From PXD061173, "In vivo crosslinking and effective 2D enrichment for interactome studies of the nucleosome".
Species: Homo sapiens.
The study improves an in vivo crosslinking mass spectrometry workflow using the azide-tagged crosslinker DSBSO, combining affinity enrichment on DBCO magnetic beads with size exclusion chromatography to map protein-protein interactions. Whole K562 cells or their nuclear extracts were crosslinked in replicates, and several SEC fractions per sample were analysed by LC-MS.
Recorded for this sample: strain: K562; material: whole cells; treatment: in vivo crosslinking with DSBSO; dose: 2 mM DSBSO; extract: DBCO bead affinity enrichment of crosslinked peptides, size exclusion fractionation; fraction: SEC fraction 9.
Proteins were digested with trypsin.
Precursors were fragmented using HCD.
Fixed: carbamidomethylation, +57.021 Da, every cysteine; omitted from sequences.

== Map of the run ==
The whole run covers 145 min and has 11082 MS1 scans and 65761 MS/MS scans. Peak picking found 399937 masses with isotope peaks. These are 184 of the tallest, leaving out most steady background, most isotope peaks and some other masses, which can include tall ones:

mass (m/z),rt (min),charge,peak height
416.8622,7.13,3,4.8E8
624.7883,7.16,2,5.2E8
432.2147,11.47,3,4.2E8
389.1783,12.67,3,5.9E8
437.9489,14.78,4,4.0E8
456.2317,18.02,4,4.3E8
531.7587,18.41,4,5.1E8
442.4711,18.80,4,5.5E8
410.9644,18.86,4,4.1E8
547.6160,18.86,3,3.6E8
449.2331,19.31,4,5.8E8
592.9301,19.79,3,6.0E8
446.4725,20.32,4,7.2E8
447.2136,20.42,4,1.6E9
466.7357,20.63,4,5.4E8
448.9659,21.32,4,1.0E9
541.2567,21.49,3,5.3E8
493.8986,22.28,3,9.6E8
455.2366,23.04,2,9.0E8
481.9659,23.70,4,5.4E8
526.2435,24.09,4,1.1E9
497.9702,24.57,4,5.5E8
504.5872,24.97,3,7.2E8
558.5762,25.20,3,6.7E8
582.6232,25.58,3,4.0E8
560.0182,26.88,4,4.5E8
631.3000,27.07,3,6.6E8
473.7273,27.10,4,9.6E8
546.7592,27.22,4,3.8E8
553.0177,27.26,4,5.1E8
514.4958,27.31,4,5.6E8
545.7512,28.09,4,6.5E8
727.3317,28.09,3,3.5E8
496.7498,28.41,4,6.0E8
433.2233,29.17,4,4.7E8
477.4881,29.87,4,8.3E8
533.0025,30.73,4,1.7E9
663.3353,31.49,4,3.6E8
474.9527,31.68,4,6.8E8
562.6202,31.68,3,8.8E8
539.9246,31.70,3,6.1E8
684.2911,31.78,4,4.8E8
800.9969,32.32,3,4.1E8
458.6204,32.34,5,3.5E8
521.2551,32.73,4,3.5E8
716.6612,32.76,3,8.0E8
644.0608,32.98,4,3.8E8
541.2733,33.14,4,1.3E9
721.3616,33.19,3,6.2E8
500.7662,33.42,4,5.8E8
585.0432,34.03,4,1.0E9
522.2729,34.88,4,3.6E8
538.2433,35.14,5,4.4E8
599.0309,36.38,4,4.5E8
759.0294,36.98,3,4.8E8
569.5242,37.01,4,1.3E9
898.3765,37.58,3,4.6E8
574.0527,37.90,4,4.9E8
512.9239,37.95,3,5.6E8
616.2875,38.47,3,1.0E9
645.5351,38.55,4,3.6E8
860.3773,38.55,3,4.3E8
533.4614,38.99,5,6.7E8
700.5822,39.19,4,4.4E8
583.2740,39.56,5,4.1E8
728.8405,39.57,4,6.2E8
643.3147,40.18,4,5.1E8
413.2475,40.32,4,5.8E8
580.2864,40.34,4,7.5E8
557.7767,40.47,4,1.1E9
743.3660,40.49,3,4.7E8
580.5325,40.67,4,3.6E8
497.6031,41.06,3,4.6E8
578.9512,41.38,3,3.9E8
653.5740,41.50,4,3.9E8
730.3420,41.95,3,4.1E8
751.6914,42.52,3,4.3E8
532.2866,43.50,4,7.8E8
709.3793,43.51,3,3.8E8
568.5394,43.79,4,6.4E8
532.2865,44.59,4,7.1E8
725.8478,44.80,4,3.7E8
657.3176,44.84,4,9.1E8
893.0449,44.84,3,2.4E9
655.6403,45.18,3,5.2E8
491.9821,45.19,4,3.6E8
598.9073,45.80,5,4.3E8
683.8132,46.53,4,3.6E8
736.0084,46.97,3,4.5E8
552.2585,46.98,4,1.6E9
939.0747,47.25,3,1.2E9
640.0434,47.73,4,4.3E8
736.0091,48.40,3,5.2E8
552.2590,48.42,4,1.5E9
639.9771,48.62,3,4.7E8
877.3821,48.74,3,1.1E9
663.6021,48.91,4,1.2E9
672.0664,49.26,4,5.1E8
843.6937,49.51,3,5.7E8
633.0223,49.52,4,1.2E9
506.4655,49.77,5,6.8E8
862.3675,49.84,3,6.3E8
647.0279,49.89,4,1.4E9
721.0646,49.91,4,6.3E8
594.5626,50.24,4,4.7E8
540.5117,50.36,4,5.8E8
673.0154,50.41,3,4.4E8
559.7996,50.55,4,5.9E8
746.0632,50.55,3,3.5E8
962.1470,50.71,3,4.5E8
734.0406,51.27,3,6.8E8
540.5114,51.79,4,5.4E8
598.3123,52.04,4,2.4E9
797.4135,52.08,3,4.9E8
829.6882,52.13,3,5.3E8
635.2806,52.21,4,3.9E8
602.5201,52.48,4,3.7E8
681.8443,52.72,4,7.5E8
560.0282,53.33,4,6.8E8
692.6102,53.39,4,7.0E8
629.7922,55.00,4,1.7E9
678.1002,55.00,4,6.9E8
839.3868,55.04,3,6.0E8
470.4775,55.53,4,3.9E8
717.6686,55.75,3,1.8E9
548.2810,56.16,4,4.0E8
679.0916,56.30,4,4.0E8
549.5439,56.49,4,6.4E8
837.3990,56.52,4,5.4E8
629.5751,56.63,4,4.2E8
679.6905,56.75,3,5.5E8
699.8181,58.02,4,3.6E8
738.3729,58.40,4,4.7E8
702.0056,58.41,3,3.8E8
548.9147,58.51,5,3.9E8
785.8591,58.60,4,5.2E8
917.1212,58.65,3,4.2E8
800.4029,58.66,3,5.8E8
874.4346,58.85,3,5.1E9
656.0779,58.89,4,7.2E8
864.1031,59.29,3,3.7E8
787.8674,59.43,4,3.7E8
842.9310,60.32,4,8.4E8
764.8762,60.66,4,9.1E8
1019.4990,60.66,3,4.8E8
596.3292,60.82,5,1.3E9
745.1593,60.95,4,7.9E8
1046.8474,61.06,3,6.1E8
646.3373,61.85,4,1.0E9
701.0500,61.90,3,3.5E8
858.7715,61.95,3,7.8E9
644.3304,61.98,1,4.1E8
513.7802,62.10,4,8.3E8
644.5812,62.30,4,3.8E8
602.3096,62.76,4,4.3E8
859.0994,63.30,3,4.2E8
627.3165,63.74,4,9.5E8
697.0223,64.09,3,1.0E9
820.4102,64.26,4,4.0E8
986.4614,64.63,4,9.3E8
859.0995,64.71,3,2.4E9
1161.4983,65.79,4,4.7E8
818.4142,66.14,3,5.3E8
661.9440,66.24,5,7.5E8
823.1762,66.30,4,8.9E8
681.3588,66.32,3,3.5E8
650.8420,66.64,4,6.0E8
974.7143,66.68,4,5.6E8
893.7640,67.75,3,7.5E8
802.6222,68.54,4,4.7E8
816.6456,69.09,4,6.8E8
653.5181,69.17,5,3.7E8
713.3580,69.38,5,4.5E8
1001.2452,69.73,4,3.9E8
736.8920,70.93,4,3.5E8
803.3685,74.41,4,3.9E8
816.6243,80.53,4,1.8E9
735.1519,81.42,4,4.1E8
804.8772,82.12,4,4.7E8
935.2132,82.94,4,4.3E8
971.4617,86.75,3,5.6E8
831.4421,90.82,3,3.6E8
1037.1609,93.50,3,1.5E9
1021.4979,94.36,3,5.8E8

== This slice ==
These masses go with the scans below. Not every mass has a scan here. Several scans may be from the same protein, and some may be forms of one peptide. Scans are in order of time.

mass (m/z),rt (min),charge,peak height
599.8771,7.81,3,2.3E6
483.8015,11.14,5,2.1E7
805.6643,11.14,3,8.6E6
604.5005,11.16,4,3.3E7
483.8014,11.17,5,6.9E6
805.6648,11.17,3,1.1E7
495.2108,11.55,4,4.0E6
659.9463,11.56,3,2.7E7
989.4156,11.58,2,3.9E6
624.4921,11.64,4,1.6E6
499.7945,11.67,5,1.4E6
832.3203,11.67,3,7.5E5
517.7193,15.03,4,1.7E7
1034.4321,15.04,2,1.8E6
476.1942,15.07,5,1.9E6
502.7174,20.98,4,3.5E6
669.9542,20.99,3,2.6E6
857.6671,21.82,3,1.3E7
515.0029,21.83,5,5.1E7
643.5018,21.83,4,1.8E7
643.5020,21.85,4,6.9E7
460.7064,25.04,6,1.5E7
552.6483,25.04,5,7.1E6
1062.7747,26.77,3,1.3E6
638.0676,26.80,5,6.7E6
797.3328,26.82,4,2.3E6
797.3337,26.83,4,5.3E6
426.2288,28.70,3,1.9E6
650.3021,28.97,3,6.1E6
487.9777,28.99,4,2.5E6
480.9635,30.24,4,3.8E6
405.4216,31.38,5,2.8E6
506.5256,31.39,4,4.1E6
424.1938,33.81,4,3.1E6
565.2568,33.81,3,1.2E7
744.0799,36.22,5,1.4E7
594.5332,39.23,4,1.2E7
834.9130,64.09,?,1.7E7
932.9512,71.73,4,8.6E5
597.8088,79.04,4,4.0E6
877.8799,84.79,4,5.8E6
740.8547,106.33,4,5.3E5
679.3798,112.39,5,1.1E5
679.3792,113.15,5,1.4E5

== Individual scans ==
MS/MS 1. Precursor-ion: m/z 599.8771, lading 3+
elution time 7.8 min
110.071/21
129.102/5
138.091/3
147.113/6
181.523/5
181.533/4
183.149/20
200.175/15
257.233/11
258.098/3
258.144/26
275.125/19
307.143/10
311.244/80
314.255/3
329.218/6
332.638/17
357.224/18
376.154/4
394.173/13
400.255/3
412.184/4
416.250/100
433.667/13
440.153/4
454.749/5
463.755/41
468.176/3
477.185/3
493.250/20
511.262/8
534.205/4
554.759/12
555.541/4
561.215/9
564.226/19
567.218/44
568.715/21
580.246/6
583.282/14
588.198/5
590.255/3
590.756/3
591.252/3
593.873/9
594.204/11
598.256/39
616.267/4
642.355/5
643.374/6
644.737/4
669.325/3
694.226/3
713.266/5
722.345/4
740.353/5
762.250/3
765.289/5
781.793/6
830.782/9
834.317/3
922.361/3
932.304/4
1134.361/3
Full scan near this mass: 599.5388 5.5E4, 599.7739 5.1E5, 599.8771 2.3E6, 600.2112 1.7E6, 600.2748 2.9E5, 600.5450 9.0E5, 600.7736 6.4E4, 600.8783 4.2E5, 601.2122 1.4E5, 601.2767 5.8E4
What it could be:
1. HHHHDSDSNS(ph)PCCK, 0.95
Marked peaks:
567.218,parent-H3PO4^3
110.071,H immonium
568.715,b10-H3PO4^2
564.226,y4
275.125,b2
332.638,b5^2
394.173,b3-H2O
433.667,b7^2
594.204,parent-NH3^3
307.143,y2
593.873,parent-H2O^3
830.782,y13^2
147.113,y1
781.793,y13-H3PO4^2
129.102,y1-H2O
713.266,y12-H3PO4^2
932.304,y7
534.205,b9^2
412.184,b3
644.737,y11-H3PO4^2
376.154,b6^2
762.250,y12^2
1134.361,y9
834.317,y7-H3PO4
477.185,b8^2
468.176,b8-H2O^2

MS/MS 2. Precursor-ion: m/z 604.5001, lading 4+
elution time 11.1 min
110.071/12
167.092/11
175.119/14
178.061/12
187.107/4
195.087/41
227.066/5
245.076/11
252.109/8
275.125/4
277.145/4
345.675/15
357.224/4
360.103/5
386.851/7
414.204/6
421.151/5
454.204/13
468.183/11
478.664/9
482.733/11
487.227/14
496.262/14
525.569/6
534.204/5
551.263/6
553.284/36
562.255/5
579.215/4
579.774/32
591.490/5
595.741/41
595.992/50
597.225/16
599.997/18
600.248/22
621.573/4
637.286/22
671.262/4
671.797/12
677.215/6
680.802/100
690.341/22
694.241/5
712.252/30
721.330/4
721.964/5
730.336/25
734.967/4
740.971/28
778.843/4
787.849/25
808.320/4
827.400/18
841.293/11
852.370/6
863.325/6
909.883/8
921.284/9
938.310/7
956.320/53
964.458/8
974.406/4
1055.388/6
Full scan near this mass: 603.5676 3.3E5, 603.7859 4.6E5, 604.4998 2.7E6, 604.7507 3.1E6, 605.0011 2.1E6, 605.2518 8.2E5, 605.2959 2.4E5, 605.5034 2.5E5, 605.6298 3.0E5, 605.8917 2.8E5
What it could be:
1. GHGSEEDEDVSDGHHHHGPSHR, 0.99
Marked peaks:
680.802,y12^2
956.320,b9
195.087,b2
553.284,y5
579.774,y10^2
712.252,b7
740.971,y20^3
730.336,y13^2
787.849,y14^2
637.286,y11^2
600.248,parent-NH3^4
690.341,y6
599.997,parent-H2O^4
827.400,y7
597.225,b6
345.675,y6^2
496.262,y4
175.119,y1
487.227,y13^3
454.204,y12^3
110.071,H immonium
671.797,y12-H2O^2
841.293,b8
482.733,y8^2
245.076,ED internal
167.092,a2
468.183,b5
478.664,b9^2
252.109,b3
964.458,y8
909.883,y16^2
386.851,y10^3
938.310,b9-H2O
852.370,y15^2
414.204,y7^2
1055.388,b10
525.569,y14^3
551.263,y9^2
863.325,b16^2
721.964,y19^3
360.103,DED internal
421.151,b8^2
227.066,ED-H2O internal
694.241,b7-H2O
277.145,y5^2
275.125,HH internal
974.406,y17^2
621.573,b17^3
778.843,y14-H2O^2
721.330,y13-H2O^2
579.215,b6-H2O
187.107,VS internal

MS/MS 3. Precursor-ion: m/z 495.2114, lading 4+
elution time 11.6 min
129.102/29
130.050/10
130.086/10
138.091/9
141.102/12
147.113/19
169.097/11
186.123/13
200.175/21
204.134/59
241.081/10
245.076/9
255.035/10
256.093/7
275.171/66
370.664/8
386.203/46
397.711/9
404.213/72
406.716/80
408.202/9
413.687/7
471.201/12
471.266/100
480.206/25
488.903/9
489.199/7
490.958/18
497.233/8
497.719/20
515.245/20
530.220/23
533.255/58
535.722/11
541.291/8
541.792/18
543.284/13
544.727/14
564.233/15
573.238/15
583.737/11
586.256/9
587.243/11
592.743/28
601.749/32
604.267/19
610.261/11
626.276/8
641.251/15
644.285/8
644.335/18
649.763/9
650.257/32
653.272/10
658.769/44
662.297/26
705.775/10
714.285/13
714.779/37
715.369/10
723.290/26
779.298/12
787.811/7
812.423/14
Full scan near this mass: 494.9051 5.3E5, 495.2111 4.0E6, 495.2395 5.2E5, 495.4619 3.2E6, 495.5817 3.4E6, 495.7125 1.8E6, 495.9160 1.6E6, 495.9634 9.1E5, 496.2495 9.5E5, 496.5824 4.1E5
What it could be:
1. EREDGKEDEGGNEEEAGK, 0.99
Marked peaks:
404.213,y4
275.171,y3
204.134,y2
533.255,y5
386.203,y4-H2O
658.769,b12^2
714.779,b13-NH3^2
601.749,b11^2
650.257,b12-NH3^2
129.102,y1-H2O
592.743,b11-H2O^2
723.290,b13^2
662.297,y6
480.206,b8^2
530.220,b4
515.245,y5-H2O
147.113,y1
490.958,parent-NH3^4
564.233,b10-H2O^2
573.238,b10^2
544.727,b9^2
714.285,b13-H2O^2
186.123,y2-H2O
471.201,b8-H2O^2
779.298,b14-NH3^2
535.722,b9-H2O^2
587.243,b5
130.086,y1-NH3
245.076,ED internal
649.763,b12-H2O^2
138.091,y3^2
644.285,y6-H2O
787.811,b14^2
413.687,b7-H2O^2

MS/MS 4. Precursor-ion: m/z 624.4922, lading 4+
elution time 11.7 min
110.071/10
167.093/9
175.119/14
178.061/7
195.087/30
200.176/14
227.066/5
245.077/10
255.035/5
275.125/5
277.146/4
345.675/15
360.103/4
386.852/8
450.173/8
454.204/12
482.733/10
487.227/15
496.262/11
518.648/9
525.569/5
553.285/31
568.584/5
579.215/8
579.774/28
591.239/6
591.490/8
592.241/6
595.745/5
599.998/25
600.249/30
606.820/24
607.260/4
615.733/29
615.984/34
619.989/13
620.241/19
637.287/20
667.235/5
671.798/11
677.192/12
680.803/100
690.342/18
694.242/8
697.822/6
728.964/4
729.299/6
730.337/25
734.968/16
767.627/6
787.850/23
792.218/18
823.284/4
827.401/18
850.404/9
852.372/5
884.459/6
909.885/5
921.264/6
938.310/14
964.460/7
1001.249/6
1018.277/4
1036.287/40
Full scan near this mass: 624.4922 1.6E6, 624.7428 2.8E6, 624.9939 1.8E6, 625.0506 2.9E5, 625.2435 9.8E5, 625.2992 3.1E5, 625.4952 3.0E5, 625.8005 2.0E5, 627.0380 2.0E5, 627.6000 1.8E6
Against scan 2, the neutral mass is about 79.97 Da heavier. Shared peaks include that scan's y12^2, y12^3, y13^2, y13^3, y14^2, y14^3, y15^2 and y16^2. Moved by the same mass, divided by the ion's charge: that scan's b6 to 677.192, b7 to 792.218, b8 to 921.264, b9 to 1036.287, b9^2 to 518.648.
What it could be:
1. GHGS(ph)EEDEDVSDGHHHHGPSHR, 0.95
Marked peaks:
680.803,y12^2
1036.287,b9
553.285,y5
600.249,parent-H3PO4^4 13C
195.087,b2
579.774,y10^2
599.998,parent-H3PO4^4
730.337,y13^2
787.850,y14^2
637.287,y11^2
620.241,parent-NH3^4
792.218,b7
690.342,y6
827.401,y7
487.227,y13^3
345.675,y6^2
175.119,y1
938.310,b9-H3PO4
619.989,parent-H2O^4
454.204,y12^3
677.192,b6
496.262,y4
671.798,y12-H2O^2
482.733,y8^2
110.071,H immonium
245.077,ED internal
167.093,a2
518.648,b9^2
694.242,b7-H3PO4
386.852,y10^3
450.173,b5-H3PO4
579.215,b6-H3PO4
964.460,y8
921.264,b8
767.627,y20^3
568.584,y15^3
852.372,y15^2
227.066,ED-H2O internal
525.569,y14^3
667.235,b18^3
909.885,y16^2
275.125,HH internal
823.284,b8-H3PO4
1018.277,b9-H2O
360.103,DED internal
277.146,y5^2

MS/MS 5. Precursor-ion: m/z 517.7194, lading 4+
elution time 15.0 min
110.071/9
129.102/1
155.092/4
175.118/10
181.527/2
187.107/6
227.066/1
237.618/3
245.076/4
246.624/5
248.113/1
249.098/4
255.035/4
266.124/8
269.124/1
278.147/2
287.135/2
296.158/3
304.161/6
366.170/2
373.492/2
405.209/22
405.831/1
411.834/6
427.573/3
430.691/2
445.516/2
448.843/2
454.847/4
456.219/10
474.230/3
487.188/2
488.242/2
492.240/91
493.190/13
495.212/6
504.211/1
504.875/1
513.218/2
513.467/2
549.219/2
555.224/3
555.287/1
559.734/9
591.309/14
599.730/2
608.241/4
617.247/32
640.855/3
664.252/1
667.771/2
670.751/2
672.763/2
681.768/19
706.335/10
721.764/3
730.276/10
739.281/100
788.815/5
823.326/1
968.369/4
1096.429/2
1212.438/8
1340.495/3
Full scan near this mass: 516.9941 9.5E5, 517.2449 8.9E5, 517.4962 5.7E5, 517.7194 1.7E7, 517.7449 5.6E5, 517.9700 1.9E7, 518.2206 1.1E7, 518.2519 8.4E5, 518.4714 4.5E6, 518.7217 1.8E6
What it could be:
1. HQGHRDEEEDEDVSTER, 0.99
Marked peaks:
739.281,b12^2
492.240,y4
617.247,b10^2
405.209,y3
681.768,b11^2
591.309,y5
493.190,b12^3
730.276,b12-H2O^2
706.335,y6
175.118,y1
559.734,b9^2
110.071,H immonium
266.124,b2
495.212,b8^2
304.161,y2
187.107,VS internal
411.834,b10^3
788.815,b13^2
246.624,y4^2
608.241,b10-H2O^2
454.847,b11^3
245.076,DE internal
249.098,b2-NH3
474.230,y4-H2O
555.224,b14^3
237.618,y4-H2O^2
296.158,y5^2
513.218,parent-H2O^4
373.492,b9^3
287.135,y2-NH3
430.691,b7^2
672.763,b11-H2O^2
513.467,parent-NH3^4
366.170,b6^2
823.326,b14-H2O^2
248.113,b2-H2O
227.066,DE-H2O internal

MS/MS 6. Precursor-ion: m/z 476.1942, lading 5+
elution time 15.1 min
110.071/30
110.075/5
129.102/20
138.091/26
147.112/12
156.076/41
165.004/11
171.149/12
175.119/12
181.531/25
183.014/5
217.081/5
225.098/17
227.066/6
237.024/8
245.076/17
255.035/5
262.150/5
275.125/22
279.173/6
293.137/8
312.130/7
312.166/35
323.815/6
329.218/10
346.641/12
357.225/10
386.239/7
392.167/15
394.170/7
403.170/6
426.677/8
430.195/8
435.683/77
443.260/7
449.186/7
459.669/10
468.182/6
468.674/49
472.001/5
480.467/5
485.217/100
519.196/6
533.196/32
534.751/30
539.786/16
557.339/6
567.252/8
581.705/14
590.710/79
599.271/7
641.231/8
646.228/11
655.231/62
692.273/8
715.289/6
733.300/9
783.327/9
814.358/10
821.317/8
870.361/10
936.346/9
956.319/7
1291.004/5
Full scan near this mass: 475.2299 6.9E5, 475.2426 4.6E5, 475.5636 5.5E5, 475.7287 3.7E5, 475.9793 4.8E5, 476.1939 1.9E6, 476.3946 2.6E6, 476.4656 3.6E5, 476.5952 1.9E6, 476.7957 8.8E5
What it could be:
1. SHSHQDEDEDEVVSSEHHHH, 0.99
Marked peaks:
485.217,y8^2
590.710,b10^2
435.683,y7^2
655.231,b11^2
468.674,b8^2
156.076,y1
533.196,b9^2
110.071,H immonium
534.751,y9^2
275.125,y2-H2O
245.076,DE internal
225.098,b2
392.167,y6^2
581.705,b10-H2O^2
346.641,b6^2
646.228,b11-H2O^2
870.361,y7
459.669,b8-H2O^2
936.346,b8
783.327,y6
426.677,y7-H2O^2
293.137,y2
692.273,b6
430.195,y3
821.317,b7
567.252,y4
599.271,y10^2
449.186,b4
312.130,b3
323.815,y8^3
227.066,DE-H2O internal
468.182,SHQD internal
217.081,SE internal

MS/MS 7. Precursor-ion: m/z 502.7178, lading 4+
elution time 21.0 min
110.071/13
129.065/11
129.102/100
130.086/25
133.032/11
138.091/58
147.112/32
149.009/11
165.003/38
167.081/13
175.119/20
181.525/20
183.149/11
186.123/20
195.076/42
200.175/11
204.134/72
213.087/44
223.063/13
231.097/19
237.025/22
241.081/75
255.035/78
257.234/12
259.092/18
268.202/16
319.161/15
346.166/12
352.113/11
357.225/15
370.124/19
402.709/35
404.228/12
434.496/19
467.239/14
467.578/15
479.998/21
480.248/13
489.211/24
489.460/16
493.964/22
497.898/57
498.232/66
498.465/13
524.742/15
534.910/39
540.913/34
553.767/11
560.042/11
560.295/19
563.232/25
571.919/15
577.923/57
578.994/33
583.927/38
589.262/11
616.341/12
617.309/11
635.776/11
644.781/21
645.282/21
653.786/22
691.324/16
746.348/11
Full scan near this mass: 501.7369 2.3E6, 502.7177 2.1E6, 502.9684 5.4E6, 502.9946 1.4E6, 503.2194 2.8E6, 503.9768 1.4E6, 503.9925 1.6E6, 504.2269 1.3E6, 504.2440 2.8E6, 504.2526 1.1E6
What it could be:
1. EEEEGKEEDEIKEDDGK, 0.99
Marked peaks:
129.102,y1-H2O
241.081,b2-H2O
204.134,y2
498.232,y13^3 13C
497.898,y13^3
583.927,y15^3
402.709,y7^2
540.913,y14^3
147.112,y1
130.086,y1-NH3
563.232,y5
653.786,y11^2
645.282,y11-H2O^2 13C
644.781,y11-H2O^2
186.123,y2-H2O
231.097,a2
370.124,b3-H2O
259.092,b2
691.324,y6
524.742,y9^2
319.161,y3
498.465,parent-NH3^4
346.166,y6^2
746.348,y13^2
589.262,y10^2

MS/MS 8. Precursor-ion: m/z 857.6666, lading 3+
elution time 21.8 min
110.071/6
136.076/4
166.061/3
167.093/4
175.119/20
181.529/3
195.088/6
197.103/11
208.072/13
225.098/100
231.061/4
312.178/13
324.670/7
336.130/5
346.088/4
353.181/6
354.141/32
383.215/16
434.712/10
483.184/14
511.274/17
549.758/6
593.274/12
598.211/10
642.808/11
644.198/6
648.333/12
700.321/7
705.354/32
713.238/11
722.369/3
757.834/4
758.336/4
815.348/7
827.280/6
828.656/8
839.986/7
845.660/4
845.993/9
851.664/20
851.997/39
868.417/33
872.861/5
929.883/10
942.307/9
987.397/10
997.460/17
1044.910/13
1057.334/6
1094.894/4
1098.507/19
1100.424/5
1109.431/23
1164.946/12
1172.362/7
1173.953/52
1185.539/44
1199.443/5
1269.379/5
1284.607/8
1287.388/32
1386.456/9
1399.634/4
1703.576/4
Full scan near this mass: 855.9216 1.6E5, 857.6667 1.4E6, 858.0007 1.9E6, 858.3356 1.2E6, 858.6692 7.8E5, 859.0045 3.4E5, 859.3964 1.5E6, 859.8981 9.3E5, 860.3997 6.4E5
What it could be:
1. SHEEDDNDDDDVSTEYGHQAHR, 0.99
Marked peaks:
225.098,b2
1173.953,y20^2
1185.539,y10
851.997,parent-NH3^3
868.417,y7
354.141,b3
705.354,y6
1287.388,b11
1109.431,y19^2
175.119,y1
851.664,parent-H2O^3
1098.507,y9
511.274,y4
997.460,y8
383.215,y3
483.184,b4
1044.910,y18^2
312.178,y2
1164.946,y20-H2O^2
593.274,y10^2
648.333,y5
197.103,a2
642.808,y11^2
713.238,b6
434.712,y7^2
987.397,y17^2
929.883,y16^2
598.211,b5
1386.456,b12
942.307,b8
828.656,y21^3
1284.607,y11
1172.362,b10
700.321,y12^2
324.670,y5^2
815.348,y14^2
827.280,b7
110.071,H immonium
644.198,b11^2
1057.334,b9
195.088,GH internal
353.181,y6^2
549.758,y9^2
1100.424,y19-H2O^2
1269.379,b11-H2O
336.130,b3-H2O
872.861,y15^2
758.336,y13^2 13C
757.834,y13^2
1399.634,y12
231.061,DD internal
167.093,GH-CO internal
1094.894,b19^2
136.076,Y immonium
1703.576,b15
346.088,DDD internal

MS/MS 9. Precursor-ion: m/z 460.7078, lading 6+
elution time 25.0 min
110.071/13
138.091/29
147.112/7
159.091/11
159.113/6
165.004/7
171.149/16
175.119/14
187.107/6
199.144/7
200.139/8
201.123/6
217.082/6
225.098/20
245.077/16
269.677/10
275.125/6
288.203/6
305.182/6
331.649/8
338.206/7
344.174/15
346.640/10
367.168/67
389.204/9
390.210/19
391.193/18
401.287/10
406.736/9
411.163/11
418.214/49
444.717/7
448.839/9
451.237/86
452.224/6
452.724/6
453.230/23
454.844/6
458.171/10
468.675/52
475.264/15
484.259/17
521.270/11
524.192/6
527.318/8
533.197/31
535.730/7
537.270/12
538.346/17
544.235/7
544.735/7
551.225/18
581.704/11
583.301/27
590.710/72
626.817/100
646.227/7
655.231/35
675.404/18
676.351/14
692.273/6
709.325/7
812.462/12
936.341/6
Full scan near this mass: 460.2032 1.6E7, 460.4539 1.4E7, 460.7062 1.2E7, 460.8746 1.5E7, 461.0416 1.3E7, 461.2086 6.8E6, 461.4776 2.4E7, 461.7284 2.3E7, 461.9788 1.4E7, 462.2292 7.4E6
Against scan 6, the neutral mass is about 382.27 Da heavier. Recurring here: that scan's b2, b6, b6^2, b8, b8^2, b9^2, b10^2 and b11^2. Shifted by that mass, divided by the ion's charge: that scan's y1 to 538.346 (y4 here), y2 to 675.404 (y5 here), y3 to 812.462 (y6 here), y6^2 to 583.301 (y9^2 here), y7^2 to 626.817 (y10^2 here).
What it could be:
1. SHSHQDEDEDEVVSSEHHHHILR, 0.99
Marked peaks:
626.817,y10^2
451.237,y11^3
590.710,b10^2
468.675,b8^2
418.214,y10^3
655.231,b11^2
533.197,b9^2
583.301,y9^2
225.098,b2
675.404,y5
484.259,y12^3
538.346,y4
245.077,DE internal
171.149,VV-CO internal
475.264,y7^2
676.351,y11^2
175.119,y1
110.071,H immonium
812.462,y6
581.704,b10-H2O^2
411.163,b7^2
269.677,y4^2
401.287,y3
346.640,b6^2
389.204,y9^3
406.736,y6^2
338.206,y5^2
646.227,b11-H2O^2
199.144,VV internal
936.341,b8
288.203,y2
275.125,HH internal
524.192,b9-H2O^2
187.107,VS internal
217.082,SE internal
692.273,b6
159.113,VS-CO internal

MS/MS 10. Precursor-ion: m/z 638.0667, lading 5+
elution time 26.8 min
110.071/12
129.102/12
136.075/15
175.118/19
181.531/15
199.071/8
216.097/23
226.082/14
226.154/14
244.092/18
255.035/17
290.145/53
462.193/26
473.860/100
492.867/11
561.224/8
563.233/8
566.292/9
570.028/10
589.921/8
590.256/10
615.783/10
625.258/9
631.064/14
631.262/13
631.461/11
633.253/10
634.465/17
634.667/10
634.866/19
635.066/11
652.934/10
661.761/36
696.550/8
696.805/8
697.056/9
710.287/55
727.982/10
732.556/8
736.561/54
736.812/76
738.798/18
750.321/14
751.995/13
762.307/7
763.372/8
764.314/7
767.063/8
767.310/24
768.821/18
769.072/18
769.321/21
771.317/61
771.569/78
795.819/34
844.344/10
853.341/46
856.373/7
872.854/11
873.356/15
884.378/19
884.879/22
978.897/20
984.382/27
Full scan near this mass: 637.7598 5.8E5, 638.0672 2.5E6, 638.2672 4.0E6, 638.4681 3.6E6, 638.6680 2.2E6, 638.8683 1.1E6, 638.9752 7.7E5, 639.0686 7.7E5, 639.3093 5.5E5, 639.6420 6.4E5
What it could be:
1. NECNQCKAPKPDGPGGGPGGSHMGGNYGDDR, 0.99
Marked peaks:
473.860,y14^3
710.287,y14^2
290.145,y2
853.341,y8
661.761,y13^2
795.819,y17^2
984.382,y9
462.193,y4
767.310,y16^2
216.097,a2
884.879,b17^2 13C
978.897,y21^2
175.118,y1
634.866,parent-NH3^5 13C
884.378,b17^2
738.798,y15^2
244.092,b2
634.465,parent-H2O^5
873.356,y19^2 13C
136.075,Y immonium
226.082,b2-H2O
750.321,b13^2
226.154,PK internal
110.071,H immonium
872.854,y19^2
492.867,y15^3
635.066,parent-NH3^5 13C2
590.256,b17^3 13C
634.667,parent-NH3^5
844.344,y18^2
633.253,y12^2
727.982,y23^3
652.934,y21^3
625.258,y5
561.224,y10^2
589.921,b17^3
563.233,y18^3

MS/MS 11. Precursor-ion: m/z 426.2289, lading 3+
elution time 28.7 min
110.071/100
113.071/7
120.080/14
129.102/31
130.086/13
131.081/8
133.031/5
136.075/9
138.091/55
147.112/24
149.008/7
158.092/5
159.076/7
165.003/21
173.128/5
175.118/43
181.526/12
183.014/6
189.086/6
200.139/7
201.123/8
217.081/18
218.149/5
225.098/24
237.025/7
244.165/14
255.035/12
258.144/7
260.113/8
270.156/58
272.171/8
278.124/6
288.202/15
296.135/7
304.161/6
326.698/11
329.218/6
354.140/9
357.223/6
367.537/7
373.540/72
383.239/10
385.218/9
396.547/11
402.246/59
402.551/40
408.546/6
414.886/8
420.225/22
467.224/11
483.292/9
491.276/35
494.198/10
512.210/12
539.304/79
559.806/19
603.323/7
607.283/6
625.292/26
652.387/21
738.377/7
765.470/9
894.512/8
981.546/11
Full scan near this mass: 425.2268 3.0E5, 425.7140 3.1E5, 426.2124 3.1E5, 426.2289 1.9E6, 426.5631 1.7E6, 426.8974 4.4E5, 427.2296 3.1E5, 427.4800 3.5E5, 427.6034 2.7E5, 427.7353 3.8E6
What it could be:
1. ASHSELIHNLR, 0.99
Marked peaks:
110.071,H immonium
539.304,y4
373.540,y9^3
402.246,y3
270.156,y4^2
175.118,y1
402.551,y10^3
491.276,y8^2
625.292,b6
225.098,SH internal
420.225,parent-H2O^3
652.387,y5
559.806,y9^2
217.081,SE internal
288.202,y2
512.210,b5
326.698,y5^2
981.546,y8
467.224,HSEL internal
383.239,y6^2
494.198,b5-H2O
354.140,HSE internal
385.218,y3-NH3
765.470,y6
894.512,y7
131.081,a2
738.377,b7
159.076,b2
296.135,b3
603.323,y10^2
189.086,SE-CO internal
278.124,b3-H2O
607.283,b6-H2O
158.092,y1-NH3

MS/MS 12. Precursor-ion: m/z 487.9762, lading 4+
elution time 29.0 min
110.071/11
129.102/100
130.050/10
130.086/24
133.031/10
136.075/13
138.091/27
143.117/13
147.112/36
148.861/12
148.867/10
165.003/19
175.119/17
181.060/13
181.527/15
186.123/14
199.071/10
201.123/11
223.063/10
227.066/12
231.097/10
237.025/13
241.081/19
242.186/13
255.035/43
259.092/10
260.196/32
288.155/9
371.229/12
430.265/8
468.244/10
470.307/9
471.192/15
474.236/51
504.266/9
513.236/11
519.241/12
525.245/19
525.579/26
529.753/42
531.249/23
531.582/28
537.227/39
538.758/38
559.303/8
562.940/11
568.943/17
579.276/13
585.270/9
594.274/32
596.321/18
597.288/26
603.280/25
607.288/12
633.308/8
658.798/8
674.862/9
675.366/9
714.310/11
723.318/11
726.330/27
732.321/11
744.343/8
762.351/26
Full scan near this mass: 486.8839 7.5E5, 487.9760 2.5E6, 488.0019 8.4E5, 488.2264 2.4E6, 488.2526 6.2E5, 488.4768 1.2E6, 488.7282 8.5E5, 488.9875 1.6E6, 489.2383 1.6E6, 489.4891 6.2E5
What it could be:
1. EDLKEEEEGKEEDEIK, 0.99
Marked peaks:
129.102,y1-H2O
474.236,y8^2
529.753,y9-H2O^2
538.758,y9^2
147.112,y1
260.196,y2
594.274,b10^2
531.582,y13^3 13C
726.330,b6-H2O
597.288,b5-H2O
762.351,y6
603.280,y10^2
130.086,y1-NH3
531.249,y13^3
241.081,EE-H2O internal
568.943,y14^3
186.123,GK internal
242.186,y2-H2O
371.229,y3-H2O
607.288,y15^3
227.066,b2-H2O
714.310,b12-H2O^2
723.318,b12^2
732.321,y12^2
468.244,b4-H2O
231.097,EE-CO internal
259.092,EE internal
504.266,y4
585.270,b10-H2O^2
744.343,b6
658.798,b11^2
633.308,y5

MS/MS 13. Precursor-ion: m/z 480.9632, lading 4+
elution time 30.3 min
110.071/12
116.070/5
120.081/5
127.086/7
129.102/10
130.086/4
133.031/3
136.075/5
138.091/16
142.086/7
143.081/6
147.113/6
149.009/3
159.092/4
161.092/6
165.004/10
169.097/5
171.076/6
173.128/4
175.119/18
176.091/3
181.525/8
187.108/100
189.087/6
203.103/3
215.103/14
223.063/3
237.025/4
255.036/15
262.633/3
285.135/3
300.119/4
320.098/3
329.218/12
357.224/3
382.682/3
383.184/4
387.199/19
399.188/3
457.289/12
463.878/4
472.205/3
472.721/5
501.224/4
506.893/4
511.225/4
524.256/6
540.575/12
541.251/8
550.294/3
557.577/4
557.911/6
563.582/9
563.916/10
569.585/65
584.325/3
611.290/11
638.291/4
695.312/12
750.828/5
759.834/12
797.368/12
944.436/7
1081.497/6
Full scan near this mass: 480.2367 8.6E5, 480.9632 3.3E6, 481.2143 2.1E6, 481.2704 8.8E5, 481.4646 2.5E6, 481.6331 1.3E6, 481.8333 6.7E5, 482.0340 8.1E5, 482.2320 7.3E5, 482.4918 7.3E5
What it could be:
1. DVSTENGHHFWSHPDR, 0.99
Marked peaks:
187.108,a2
569.585,y14^3
387.199,y3
175.119,y1
215.103,b2
540.575,y13^3
695.312,y11^2
110.071,H immonium
759.834,y12^2
797.368,y6
611.290,y5
541.251,y8^2
944.436,y7
1081.497,y8
161.092,ST-CO internal
189.087,ST internal
524.256,y4
171.076,ST-H2O internal
750.828,y12-H2O^2
120.081,F immonium
472.721,y7^2
506.893,y12^3
463.878,y11^3
159.092,W immonium
638.291,y10^2
399.188,y6^2
262.633,y4^2
285.135,HF internal

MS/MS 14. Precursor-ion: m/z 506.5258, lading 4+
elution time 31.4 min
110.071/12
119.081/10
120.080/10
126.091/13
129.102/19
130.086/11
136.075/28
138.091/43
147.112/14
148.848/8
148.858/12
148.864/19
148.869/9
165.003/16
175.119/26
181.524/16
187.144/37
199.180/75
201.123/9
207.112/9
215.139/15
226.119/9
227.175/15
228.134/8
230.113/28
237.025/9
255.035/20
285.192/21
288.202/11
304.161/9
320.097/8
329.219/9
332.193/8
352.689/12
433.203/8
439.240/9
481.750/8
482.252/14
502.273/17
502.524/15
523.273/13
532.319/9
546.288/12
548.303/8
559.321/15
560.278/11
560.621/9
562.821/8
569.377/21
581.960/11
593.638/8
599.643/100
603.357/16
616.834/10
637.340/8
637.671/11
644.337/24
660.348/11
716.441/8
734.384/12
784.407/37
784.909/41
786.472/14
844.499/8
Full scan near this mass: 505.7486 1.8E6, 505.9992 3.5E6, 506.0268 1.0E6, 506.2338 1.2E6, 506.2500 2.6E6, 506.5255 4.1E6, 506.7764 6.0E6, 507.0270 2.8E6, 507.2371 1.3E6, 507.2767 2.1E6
What it could be:
1. LITQTFSHHNQLAQKTR, 0.99
Marked peaks:
599.643,y15^3
199.180,a2
784.909,y13^2 13C
784.407,y13^2
175.119,y1
502.273,parent-NH3^4
603.357,y5
227.175,b2
502.524,parent-NH3^4 13C
523.273,y13^3
110.071,H immonium
660.348,y11^2
637.671,y16^3 13C
120.080,F immonium
616.834,y10^2
532.319,y4
844.499,y7
637.340,y16^3
716.441,y6
548.303,y9^2

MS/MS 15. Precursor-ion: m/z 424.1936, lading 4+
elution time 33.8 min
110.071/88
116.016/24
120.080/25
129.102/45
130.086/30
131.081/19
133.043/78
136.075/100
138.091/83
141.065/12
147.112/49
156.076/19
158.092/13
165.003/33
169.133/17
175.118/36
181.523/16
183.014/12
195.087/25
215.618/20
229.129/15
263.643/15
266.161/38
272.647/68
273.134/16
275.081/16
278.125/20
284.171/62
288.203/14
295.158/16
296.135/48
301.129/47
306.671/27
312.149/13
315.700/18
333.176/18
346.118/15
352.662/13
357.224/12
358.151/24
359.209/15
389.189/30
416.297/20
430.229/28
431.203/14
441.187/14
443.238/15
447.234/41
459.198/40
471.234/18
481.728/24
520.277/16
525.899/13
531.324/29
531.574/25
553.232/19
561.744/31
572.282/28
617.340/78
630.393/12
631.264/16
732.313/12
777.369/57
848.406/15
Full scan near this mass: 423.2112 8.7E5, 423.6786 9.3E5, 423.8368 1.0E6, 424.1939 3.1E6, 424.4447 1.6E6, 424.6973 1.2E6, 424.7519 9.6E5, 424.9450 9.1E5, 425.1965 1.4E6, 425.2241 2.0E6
What it could be:
1. TGHYLCNACGLYHK, 0.99
Marked peaks:
136.075,Y immonium
110.071,H immonium
133.043,C(cam) immonium
617.340,y5
284.171,y2
777.369,y6
147.112,y1
296.135,b3
301.129,HY internal
129.102,y1-H2O
447.234,y3
459.198,b4
266.161,y2-H2O
561.744,y9^2
130.086,y1-NH3
389.189,y6^2
572.282,b5
195.087,GH internal
531.574,y13^3
481.728,y8^2
358.151,GHY internal
278.125,b3-H2O
131.081,a2
553.232,y9-NH3^2
471.234,GHYL internal
273.134,HY-CO internal
275.081,CN internal
346.118,CNA internal
848.406,y7
431.203,a4
441.187,b4-H2O
732.313,b6
141.065,b2-H2O

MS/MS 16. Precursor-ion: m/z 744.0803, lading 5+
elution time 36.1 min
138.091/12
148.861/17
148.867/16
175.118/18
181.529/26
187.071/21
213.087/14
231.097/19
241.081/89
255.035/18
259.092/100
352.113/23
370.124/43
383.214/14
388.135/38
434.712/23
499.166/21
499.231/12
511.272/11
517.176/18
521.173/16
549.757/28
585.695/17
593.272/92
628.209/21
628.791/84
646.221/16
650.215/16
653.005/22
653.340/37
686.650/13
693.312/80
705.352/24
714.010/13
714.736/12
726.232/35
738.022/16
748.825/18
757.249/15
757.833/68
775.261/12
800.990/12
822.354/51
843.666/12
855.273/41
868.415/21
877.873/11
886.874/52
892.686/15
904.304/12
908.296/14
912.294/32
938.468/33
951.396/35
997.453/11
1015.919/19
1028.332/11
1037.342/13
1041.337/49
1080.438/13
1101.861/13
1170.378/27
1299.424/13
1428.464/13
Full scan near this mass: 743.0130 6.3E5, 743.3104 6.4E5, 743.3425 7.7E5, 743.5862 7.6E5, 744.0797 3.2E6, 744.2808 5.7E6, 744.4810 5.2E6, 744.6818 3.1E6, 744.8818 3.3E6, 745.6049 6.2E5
What it could be:
1. GHDGEDDEGEEEEEEEEEEEEASTEYGHQAHR, 0.99
Marked peaks:
259.092,EE internal
593.272,y10^2
241.081,EE-H2O internal
628.791,y11^2
693.312,y12^2
757.833,y13^2
886.874,y15^2
822.354,y14^2
1041.337,b10
370.124,EEE-H2O internal
855.273,b8
388.135,EEE internal
951.396,y16^2
726.232,b7
912.294,b9
549.757,y9^2
1170.378,b11
705.352,y6
434.712,y7^2
868.415,y7
187.071,GE internal
231.097,TE internal
1015.919,y17^2
175.118,y1
517.176,EEEE internal
748.825,y13-H2O^2
585.695,b11^2
650.215,b12^2
521.173,b10^2
892.686,y22^3
213.087,TE-H2O internal
908.296,b16^2
383.214,y3
1101.861,b19^2
1037.342,b18^2
1428.464,b13
1080.438,y18^2
1299.424,b12
499.231,y8^2
714.736,b13^2
511.272,y4
877.873,y15-H2O^2
1028.332,b18-H2O^2
997.453,y8

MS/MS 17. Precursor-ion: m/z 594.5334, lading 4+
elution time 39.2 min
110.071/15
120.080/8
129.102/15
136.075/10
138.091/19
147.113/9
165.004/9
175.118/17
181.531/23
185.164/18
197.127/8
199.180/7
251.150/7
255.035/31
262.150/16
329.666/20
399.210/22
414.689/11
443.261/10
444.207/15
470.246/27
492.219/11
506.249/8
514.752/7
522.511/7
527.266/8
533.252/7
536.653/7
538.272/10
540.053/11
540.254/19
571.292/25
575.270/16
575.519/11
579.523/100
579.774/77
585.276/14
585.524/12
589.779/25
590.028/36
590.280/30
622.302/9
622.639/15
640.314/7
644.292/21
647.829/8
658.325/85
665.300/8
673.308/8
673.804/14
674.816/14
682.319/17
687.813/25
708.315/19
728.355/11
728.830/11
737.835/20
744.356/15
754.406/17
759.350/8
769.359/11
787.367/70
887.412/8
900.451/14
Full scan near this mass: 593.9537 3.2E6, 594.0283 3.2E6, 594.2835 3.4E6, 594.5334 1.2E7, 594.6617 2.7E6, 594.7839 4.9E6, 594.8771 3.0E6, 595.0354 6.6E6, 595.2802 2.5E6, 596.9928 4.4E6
What it could be: none found

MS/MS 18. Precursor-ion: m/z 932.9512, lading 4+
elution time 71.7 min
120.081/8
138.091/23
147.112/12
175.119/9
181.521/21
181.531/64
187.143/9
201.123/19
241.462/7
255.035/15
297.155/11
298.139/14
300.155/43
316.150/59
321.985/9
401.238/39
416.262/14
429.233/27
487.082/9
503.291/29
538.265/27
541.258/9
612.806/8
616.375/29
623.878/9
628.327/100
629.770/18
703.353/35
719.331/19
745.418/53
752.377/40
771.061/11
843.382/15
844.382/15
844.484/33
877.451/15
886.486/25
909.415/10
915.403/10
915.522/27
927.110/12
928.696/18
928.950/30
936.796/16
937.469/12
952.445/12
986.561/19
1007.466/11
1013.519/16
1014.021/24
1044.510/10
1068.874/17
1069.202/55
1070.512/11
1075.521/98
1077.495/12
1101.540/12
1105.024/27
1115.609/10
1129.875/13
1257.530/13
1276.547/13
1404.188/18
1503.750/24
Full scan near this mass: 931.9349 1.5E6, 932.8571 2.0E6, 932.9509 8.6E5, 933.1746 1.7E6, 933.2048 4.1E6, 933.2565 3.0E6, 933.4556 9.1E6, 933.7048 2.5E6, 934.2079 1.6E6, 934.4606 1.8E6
What it could be: no confident match

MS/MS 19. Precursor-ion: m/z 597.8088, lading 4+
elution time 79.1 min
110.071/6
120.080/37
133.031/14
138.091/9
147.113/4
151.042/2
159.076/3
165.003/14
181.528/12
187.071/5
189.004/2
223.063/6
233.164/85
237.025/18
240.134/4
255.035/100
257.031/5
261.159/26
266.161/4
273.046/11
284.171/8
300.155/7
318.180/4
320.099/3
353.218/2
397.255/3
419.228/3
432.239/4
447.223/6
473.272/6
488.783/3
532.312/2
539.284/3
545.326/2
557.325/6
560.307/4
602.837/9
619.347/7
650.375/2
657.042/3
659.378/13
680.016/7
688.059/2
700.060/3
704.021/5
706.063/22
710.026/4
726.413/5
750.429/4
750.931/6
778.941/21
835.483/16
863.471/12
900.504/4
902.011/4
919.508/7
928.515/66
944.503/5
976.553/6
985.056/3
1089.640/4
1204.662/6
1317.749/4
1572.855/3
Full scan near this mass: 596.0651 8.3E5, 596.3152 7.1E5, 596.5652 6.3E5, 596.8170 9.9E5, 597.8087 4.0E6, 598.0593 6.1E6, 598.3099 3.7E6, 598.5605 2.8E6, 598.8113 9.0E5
What it could be:
1. LYDLNHNEIGELIRMPKM(ox)GK via the M+1 peak, 0.30
2. LYDLNHNEIGELIRM(ox)PKMGK via the M+1 peak, 0.05
Same sequence; the site is what is uncertain.
Marked peaks under the best match:
863.471,y7
110.071,H immonium
750.931,y13-H2O^2 13C
976.553,y8
750.429,y13-H2O^2
432.239,y7^2
240.134,y4^2
147.113,y1
1089.640,y9
488.783,y8^2
545.326,y9^2

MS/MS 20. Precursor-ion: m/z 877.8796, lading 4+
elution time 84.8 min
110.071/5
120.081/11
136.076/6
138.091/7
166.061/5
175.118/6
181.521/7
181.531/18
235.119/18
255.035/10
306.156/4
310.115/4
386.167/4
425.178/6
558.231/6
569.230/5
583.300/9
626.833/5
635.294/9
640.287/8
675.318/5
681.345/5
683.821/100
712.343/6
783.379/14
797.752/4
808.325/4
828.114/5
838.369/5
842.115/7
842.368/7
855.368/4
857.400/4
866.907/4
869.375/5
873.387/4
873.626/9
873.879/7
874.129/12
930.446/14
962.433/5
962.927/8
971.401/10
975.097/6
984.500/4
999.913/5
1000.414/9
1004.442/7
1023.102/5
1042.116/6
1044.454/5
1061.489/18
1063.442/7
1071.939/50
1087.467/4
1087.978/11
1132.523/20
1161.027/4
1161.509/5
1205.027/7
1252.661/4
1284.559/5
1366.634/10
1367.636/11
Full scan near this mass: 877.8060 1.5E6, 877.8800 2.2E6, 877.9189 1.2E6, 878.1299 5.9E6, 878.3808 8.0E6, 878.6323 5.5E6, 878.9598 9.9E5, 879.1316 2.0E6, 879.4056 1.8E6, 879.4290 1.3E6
What it could be:
1. GSGPSGGSGGGANGTSFSYTFHGDPHAMFAEFFGGR, 0.90
Marked peaks:
683.821,y12^2
1071.939,b24^2
1132.523,y10
235.119,PH internal
1061.489,y9
930.446,y8
783.379,y7
874.129,parent-NH3^4 13C2
120.081,F immonium
1367.636,y12 13C
1366.634,y12
635.294,y11^2
1000.414,b14
583.300,y5
873.626,parent-NH3^4
962.927,y17^2 13C
873.879,parent-NH3^4 13C
136.076,Y immonium
425.178,b6-H2O
712.343,y6
175.118,y1
1044.454,y9-NH3
838.369,y15^2
962.433,y17^2
569.230,b8-H2O
110.071,H immonium
306.156,PHA internal
386.167,b5
873.387,parent-H2O^4
1161.027,y20^2
310.115,HGD internal

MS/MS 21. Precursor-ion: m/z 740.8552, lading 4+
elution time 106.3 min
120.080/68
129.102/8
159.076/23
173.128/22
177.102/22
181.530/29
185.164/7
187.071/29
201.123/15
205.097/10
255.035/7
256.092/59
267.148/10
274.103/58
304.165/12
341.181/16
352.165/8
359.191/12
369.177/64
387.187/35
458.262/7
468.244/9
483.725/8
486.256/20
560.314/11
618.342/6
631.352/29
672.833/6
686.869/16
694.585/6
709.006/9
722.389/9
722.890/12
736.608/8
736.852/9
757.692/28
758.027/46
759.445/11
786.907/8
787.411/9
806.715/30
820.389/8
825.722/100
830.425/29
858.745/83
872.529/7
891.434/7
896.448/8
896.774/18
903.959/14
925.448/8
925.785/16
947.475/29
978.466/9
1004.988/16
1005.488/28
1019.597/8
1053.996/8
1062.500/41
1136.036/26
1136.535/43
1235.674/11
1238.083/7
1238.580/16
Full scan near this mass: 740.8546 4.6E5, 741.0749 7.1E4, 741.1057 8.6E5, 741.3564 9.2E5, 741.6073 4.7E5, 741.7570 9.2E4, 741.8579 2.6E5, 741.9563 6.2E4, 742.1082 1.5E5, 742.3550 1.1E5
What it could be:
1. DASIVGFFDDSFSEAHSEFLKAASNLR, 0.99
Marked peaks:
825.722,y22^3
858.745,y23^3
120.080,F immonium
369.177,b4-H2O
256.092,b3-H2O
274.103,b3
758.027,y20^3 13C
1136.535,y20^2 13C
1062.500,y19^2
387.187,b4
806.715,y21^3
947.475,y17^2
187.071,b2
631.352,y6
830.425,y15^2
1005.488,y18^2 13C
757.692,y20^3
1136.036,y20^2
159.076,a2
177.102,GF-CO internal
173.128,SI-CO internal
486.256,b5
1238.580,y22^2 13C
1004.988,y18^2
686.869,y12^2
925.785,y25^3 13C
201.123,SI internal
903.959,y16^2
359.191,a4
722.890,y13^2 13C
304.165,VGF internal
560.314,y5
759.445,y7
1235.674,y11
205.097,GF internal
722.389,y13^2
468.244,b5-H2O
787.411,y14^2 13C
896.448,y24^3
925.448,y25^3
352.165,GFF internal
1053.996,y19-NH3^2
1019.597,y9
786.907,y14^2
1238.083,y22^2
458.262,a5
872.529,y8
618.342,y11^2

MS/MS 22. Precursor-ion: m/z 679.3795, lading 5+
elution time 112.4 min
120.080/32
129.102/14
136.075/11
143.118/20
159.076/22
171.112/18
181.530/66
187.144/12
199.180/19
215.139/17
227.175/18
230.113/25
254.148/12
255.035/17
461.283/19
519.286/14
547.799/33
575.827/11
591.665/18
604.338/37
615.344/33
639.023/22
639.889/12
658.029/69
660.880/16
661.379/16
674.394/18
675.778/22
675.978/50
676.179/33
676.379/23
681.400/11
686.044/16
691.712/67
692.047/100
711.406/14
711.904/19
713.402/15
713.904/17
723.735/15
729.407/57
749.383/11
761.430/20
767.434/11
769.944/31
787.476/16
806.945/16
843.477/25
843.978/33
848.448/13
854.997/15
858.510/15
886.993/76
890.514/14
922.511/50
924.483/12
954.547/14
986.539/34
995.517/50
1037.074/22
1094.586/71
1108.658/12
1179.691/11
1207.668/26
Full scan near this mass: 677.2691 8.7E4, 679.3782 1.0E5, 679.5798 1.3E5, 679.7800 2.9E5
What it could be:
1. AVLSKEYGFVLLTGAASFIM(ox)VAHLAINVSKAR, 0.99
Marked peaks:
692.047,y20^3 13C
886.993,y16^2
1094.586,b10
658.029,y19^3
691.712,y20^3
729.407,y21^3
675.978,parent-NH3^5
922.511,y17^2
995.517,b9
604.338,b11^2
986.539,y19^2
547.799,b10^2
615.344,y17^3
843.978,y15^2 13C
676.179,parent-NH3^5 13C
120.080,F immonium
769.944,y14^2
1207.668,b11
843.477,y15^2
230.113,TGA internal
676.379,parent-NH3^5 13C2
159.076,TG internal
1037.074,y20^2
675.778,parent-H2O^5
639.023,y18^3
761.430,y14-NH3^2
143.118,a2
711.904,b13^2 13C
461.283,y4
199.180,LL-CO internal
171.112,b2
227.175,LL internal
591.665,y16^3
674.394,y6
713.904,y13^2 13C
215.139,LT internal
787.476,y7
661.379,b12^2 13C
660.880,b12^2
713.402,y13^2
854.997,y16-CH4SO^2
858.510,y8
711.406,b13^2
890.514,y17-CH4SO^2
954.547,y19-CH4SO^2
848.448,b8
1108.658,y10
639.889,y12^2
187.144,LT-CO internal
681.400,y13-CH4SO^2
1179.691,y11
136.075,Y immonium

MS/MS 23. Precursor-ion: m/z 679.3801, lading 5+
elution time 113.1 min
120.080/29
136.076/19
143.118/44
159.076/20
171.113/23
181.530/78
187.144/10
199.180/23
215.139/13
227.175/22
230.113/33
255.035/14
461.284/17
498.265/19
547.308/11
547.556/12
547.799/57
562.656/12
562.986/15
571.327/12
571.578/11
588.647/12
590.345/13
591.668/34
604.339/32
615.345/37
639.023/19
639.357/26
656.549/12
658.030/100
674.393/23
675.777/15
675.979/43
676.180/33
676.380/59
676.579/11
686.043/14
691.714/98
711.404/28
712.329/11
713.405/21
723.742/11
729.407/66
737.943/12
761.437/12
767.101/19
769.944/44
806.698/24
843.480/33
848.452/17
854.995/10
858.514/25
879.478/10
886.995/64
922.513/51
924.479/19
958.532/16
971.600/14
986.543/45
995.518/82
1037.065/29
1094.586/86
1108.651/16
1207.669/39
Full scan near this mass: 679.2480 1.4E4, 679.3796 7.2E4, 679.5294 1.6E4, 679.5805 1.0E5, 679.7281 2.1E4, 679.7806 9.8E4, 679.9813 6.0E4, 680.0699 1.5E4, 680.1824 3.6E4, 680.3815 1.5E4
The same precursor as scan 22. The peaks in common include scan 22's y17^2, y17^3, y18^3, y19^2, y19^3, y20^2, y20^3 and y21^3.
What it could be:
1. AVLSKEYGFVLLTGAASFIM(ox)VAHLAINVSKAR, 0.99
Marked peaks:
658.030,y19^3
691.714,y20^3
1094.586,b10
995.518,b9
729.407,y21^3
886.995,y16^2
676.380,parent-NH3^5 13C2
547.799,b10^2
922.513,y17^2
986.543,y19^2
143.118,a2
769.944,y14^2
675.979,parent-NH3^5
1207.669,b11
615.345,y17^3
591.668,y16^3
230.113,TGA internal
676.180,parent-NH3^5 13C
843.480,y15^2
604.339,b11^2
1037.065,y20^2
120.080,F immonium
711.404,b13^2
639.357,y18^3 13C
858.514,y8
199.180,LL-CO internal
674.393,y6
171.113,b2
227.175,LL internal
713.405,y13^2
159.076,TG internal
639.023,y18^3
498.265,b9^2
767.101,y22^3
136.076,Y immonium
848.452,b8
461.284,y4
1108.651,y10
675.777,parent-H2O^5
562.986,y15^3 13C
971.600,y9
215.139,LT internal
590.345,y11^2
737.943,y14-CH4SO^2
761.437,y14-NH3^2
562.656,y15^3
676.579,parent-NH3^5 13C3
187.144,LT-CO internal
854.995,y16-CH4SO^2

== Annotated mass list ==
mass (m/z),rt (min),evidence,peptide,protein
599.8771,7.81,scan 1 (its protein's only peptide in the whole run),HHHHDSDSNS(ph)PCCK,MMTAG2 (rests on one peptide)
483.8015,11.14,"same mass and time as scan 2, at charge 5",GHGSEEDEDVSDGHHHHGPSHR,HRC
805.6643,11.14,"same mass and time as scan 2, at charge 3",GHGSEEDEDVSDGHHHHGPSHR,HRC
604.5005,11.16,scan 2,GHGSEEDEDVSDGHHHHGPSHR,HRC
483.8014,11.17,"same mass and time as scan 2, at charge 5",GHGSEEDEDVSDGHHHHGPSHR,HRC
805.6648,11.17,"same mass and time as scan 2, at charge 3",GHGSEEDEDVSDGHHHHGPSHR,HRC
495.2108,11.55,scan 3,EREDGKEDEGGNEEEAGK,HMGN5
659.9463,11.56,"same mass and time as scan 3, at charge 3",EREDGKEDEGGNEEEAGK,HMGN5
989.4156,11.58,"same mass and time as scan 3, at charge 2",EREDGKEDEGGNEEEAGK,HMGN5
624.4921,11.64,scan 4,GHGS(ph)EEDEDVSDGHHHHGPSHR,HRC
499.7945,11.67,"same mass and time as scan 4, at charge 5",GHGS(ph)EEDEDVSDGHHHHGPSHR,HRC
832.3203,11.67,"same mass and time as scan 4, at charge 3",GHGS(ph)EEDEDVSDGHHHHGPSHR,HRC
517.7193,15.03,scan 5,HQGHRDEEEDEDVSTER,HRC
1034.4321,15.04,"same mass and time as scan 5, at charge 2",HQGHRDEEEDEDVSTER,HRC
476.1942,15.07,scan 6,SHSHQDEDEDEVVSSEHHHH,HRC
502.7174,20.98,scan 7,EEEEGKEEDEIKEDDGK,HMGN5
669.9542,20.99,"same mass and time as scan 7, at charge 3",EEEEGKEEDEIKEDDGK,HMGN5
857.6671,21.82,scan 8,SHEEDDNDDDDVSTEYGHQAHR,HRC
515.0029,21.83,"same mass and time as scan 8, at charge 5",SHEEDDNDDDDVSTEYGHQAHR,HRC
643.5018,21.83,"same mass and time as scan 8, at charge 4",SHEEDDNDDDDVSTEYGHQAHR,HRC
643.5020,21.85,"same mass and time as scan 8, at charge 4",SHEEDDNDDDDVSTEYGHQAHR,HRC
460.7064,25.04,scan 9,SHSHQDEDEDEVVSSEHHHHILR,HRC
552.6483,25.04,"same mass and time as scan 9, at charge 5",SHSHQDEDEDEVVSSEHHHHILR,HRC
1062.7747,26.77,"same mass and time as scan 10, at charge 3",NECNQCKAPKPDGPGGGPGGSHMGGNYGDDR,FUS
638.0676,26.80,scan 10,NECNQCKAPKPDGPGGGPGGSHMGGNYGDDR,FUS
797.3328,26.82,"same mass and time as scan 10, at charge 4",NECNQCKAPKPDGPGGGPGGSHMGGNYGDDR,FUS
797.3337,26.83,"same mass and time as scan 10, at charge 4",NECNQCKAPKPDGPGGGPGGSHMGGNYGDDR,FUS
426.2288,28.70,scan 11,ASHSELIHNLR,PCMT1
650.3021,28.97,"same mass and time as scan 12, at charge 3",EDLKEEEEGKEEDEIK,HMGN5
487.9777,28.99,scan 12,EDLKEEEEGKEEDEIK,HMGN5
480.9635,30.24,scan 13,DVSTENGHHFWSHPDR,HRC
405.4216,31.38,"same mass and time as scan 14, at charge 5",LITQTFSHHNQLAQKTR,NUDC
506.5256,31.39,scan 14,LITQTFSHHNQLAQKTR,NUDC
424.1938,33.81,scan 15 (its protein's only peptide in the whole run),TGHYLCNACGLYHK,GATA2 (or a close relative) (rests on one peptide)
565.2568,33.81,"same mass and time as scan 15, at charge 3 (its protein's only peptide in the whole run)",TGHYLCNACGLYHK,GATA2 (or a close relative) (rests on one peptide)
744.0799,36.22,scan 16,GHDGEDDEGEEEEEEEEEEEEASTEYGHQAHR,HRC
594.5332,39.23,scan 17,unlabelled,-
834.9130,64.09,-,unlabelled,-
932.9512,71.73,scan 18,unlabelled,-
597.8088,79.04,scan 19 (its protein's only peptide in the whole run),LYDLNHNEIGELIRMPKM(ox)GK via the M+1 peak (only a guess),"SNRNP200, if the peptide is right (rests on one peptide)"
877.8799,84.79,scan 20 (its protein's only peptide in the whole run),GSGPSGGSGGGANGTSFSYTFHGDPHAMFAEFFGGR,DNAJB1 (rests on one peptide)
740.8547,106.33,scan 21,DASIVGFFDDSFSEAHSEFLKAASNLR,PDIA3
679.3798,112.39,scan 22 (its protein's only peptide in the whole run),AVLSKEYGFVLLTGAASFIM(ox)VAHLAINVSKAR,MGST3 (rests on one peptide)
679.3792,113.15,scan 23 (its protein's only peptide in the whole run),AVLSKEYGFVLLTGAASFIM(ox)VAHLAINVSKAR,MGST3 (rests on one peptide)

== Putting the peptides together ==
- Scans 2, 4, 5, 6, 8, 9, 13 and 16: 7 peptides of Sarcoplasmic reticulum histidine-rich calcium-binding protein (HRC, P23327). These scans cover residues 73-88, 157-179, 184-215, 218-239, 299-320 and 345-361 of its 699 residues.
- Scans 3, 7 and 12: 3 peptides of High mobility group nucleosome-binding domain-containing protein 5 (HMGN5, P82970). These scans cover residues 234-251 and 254-274 of its 282 residues.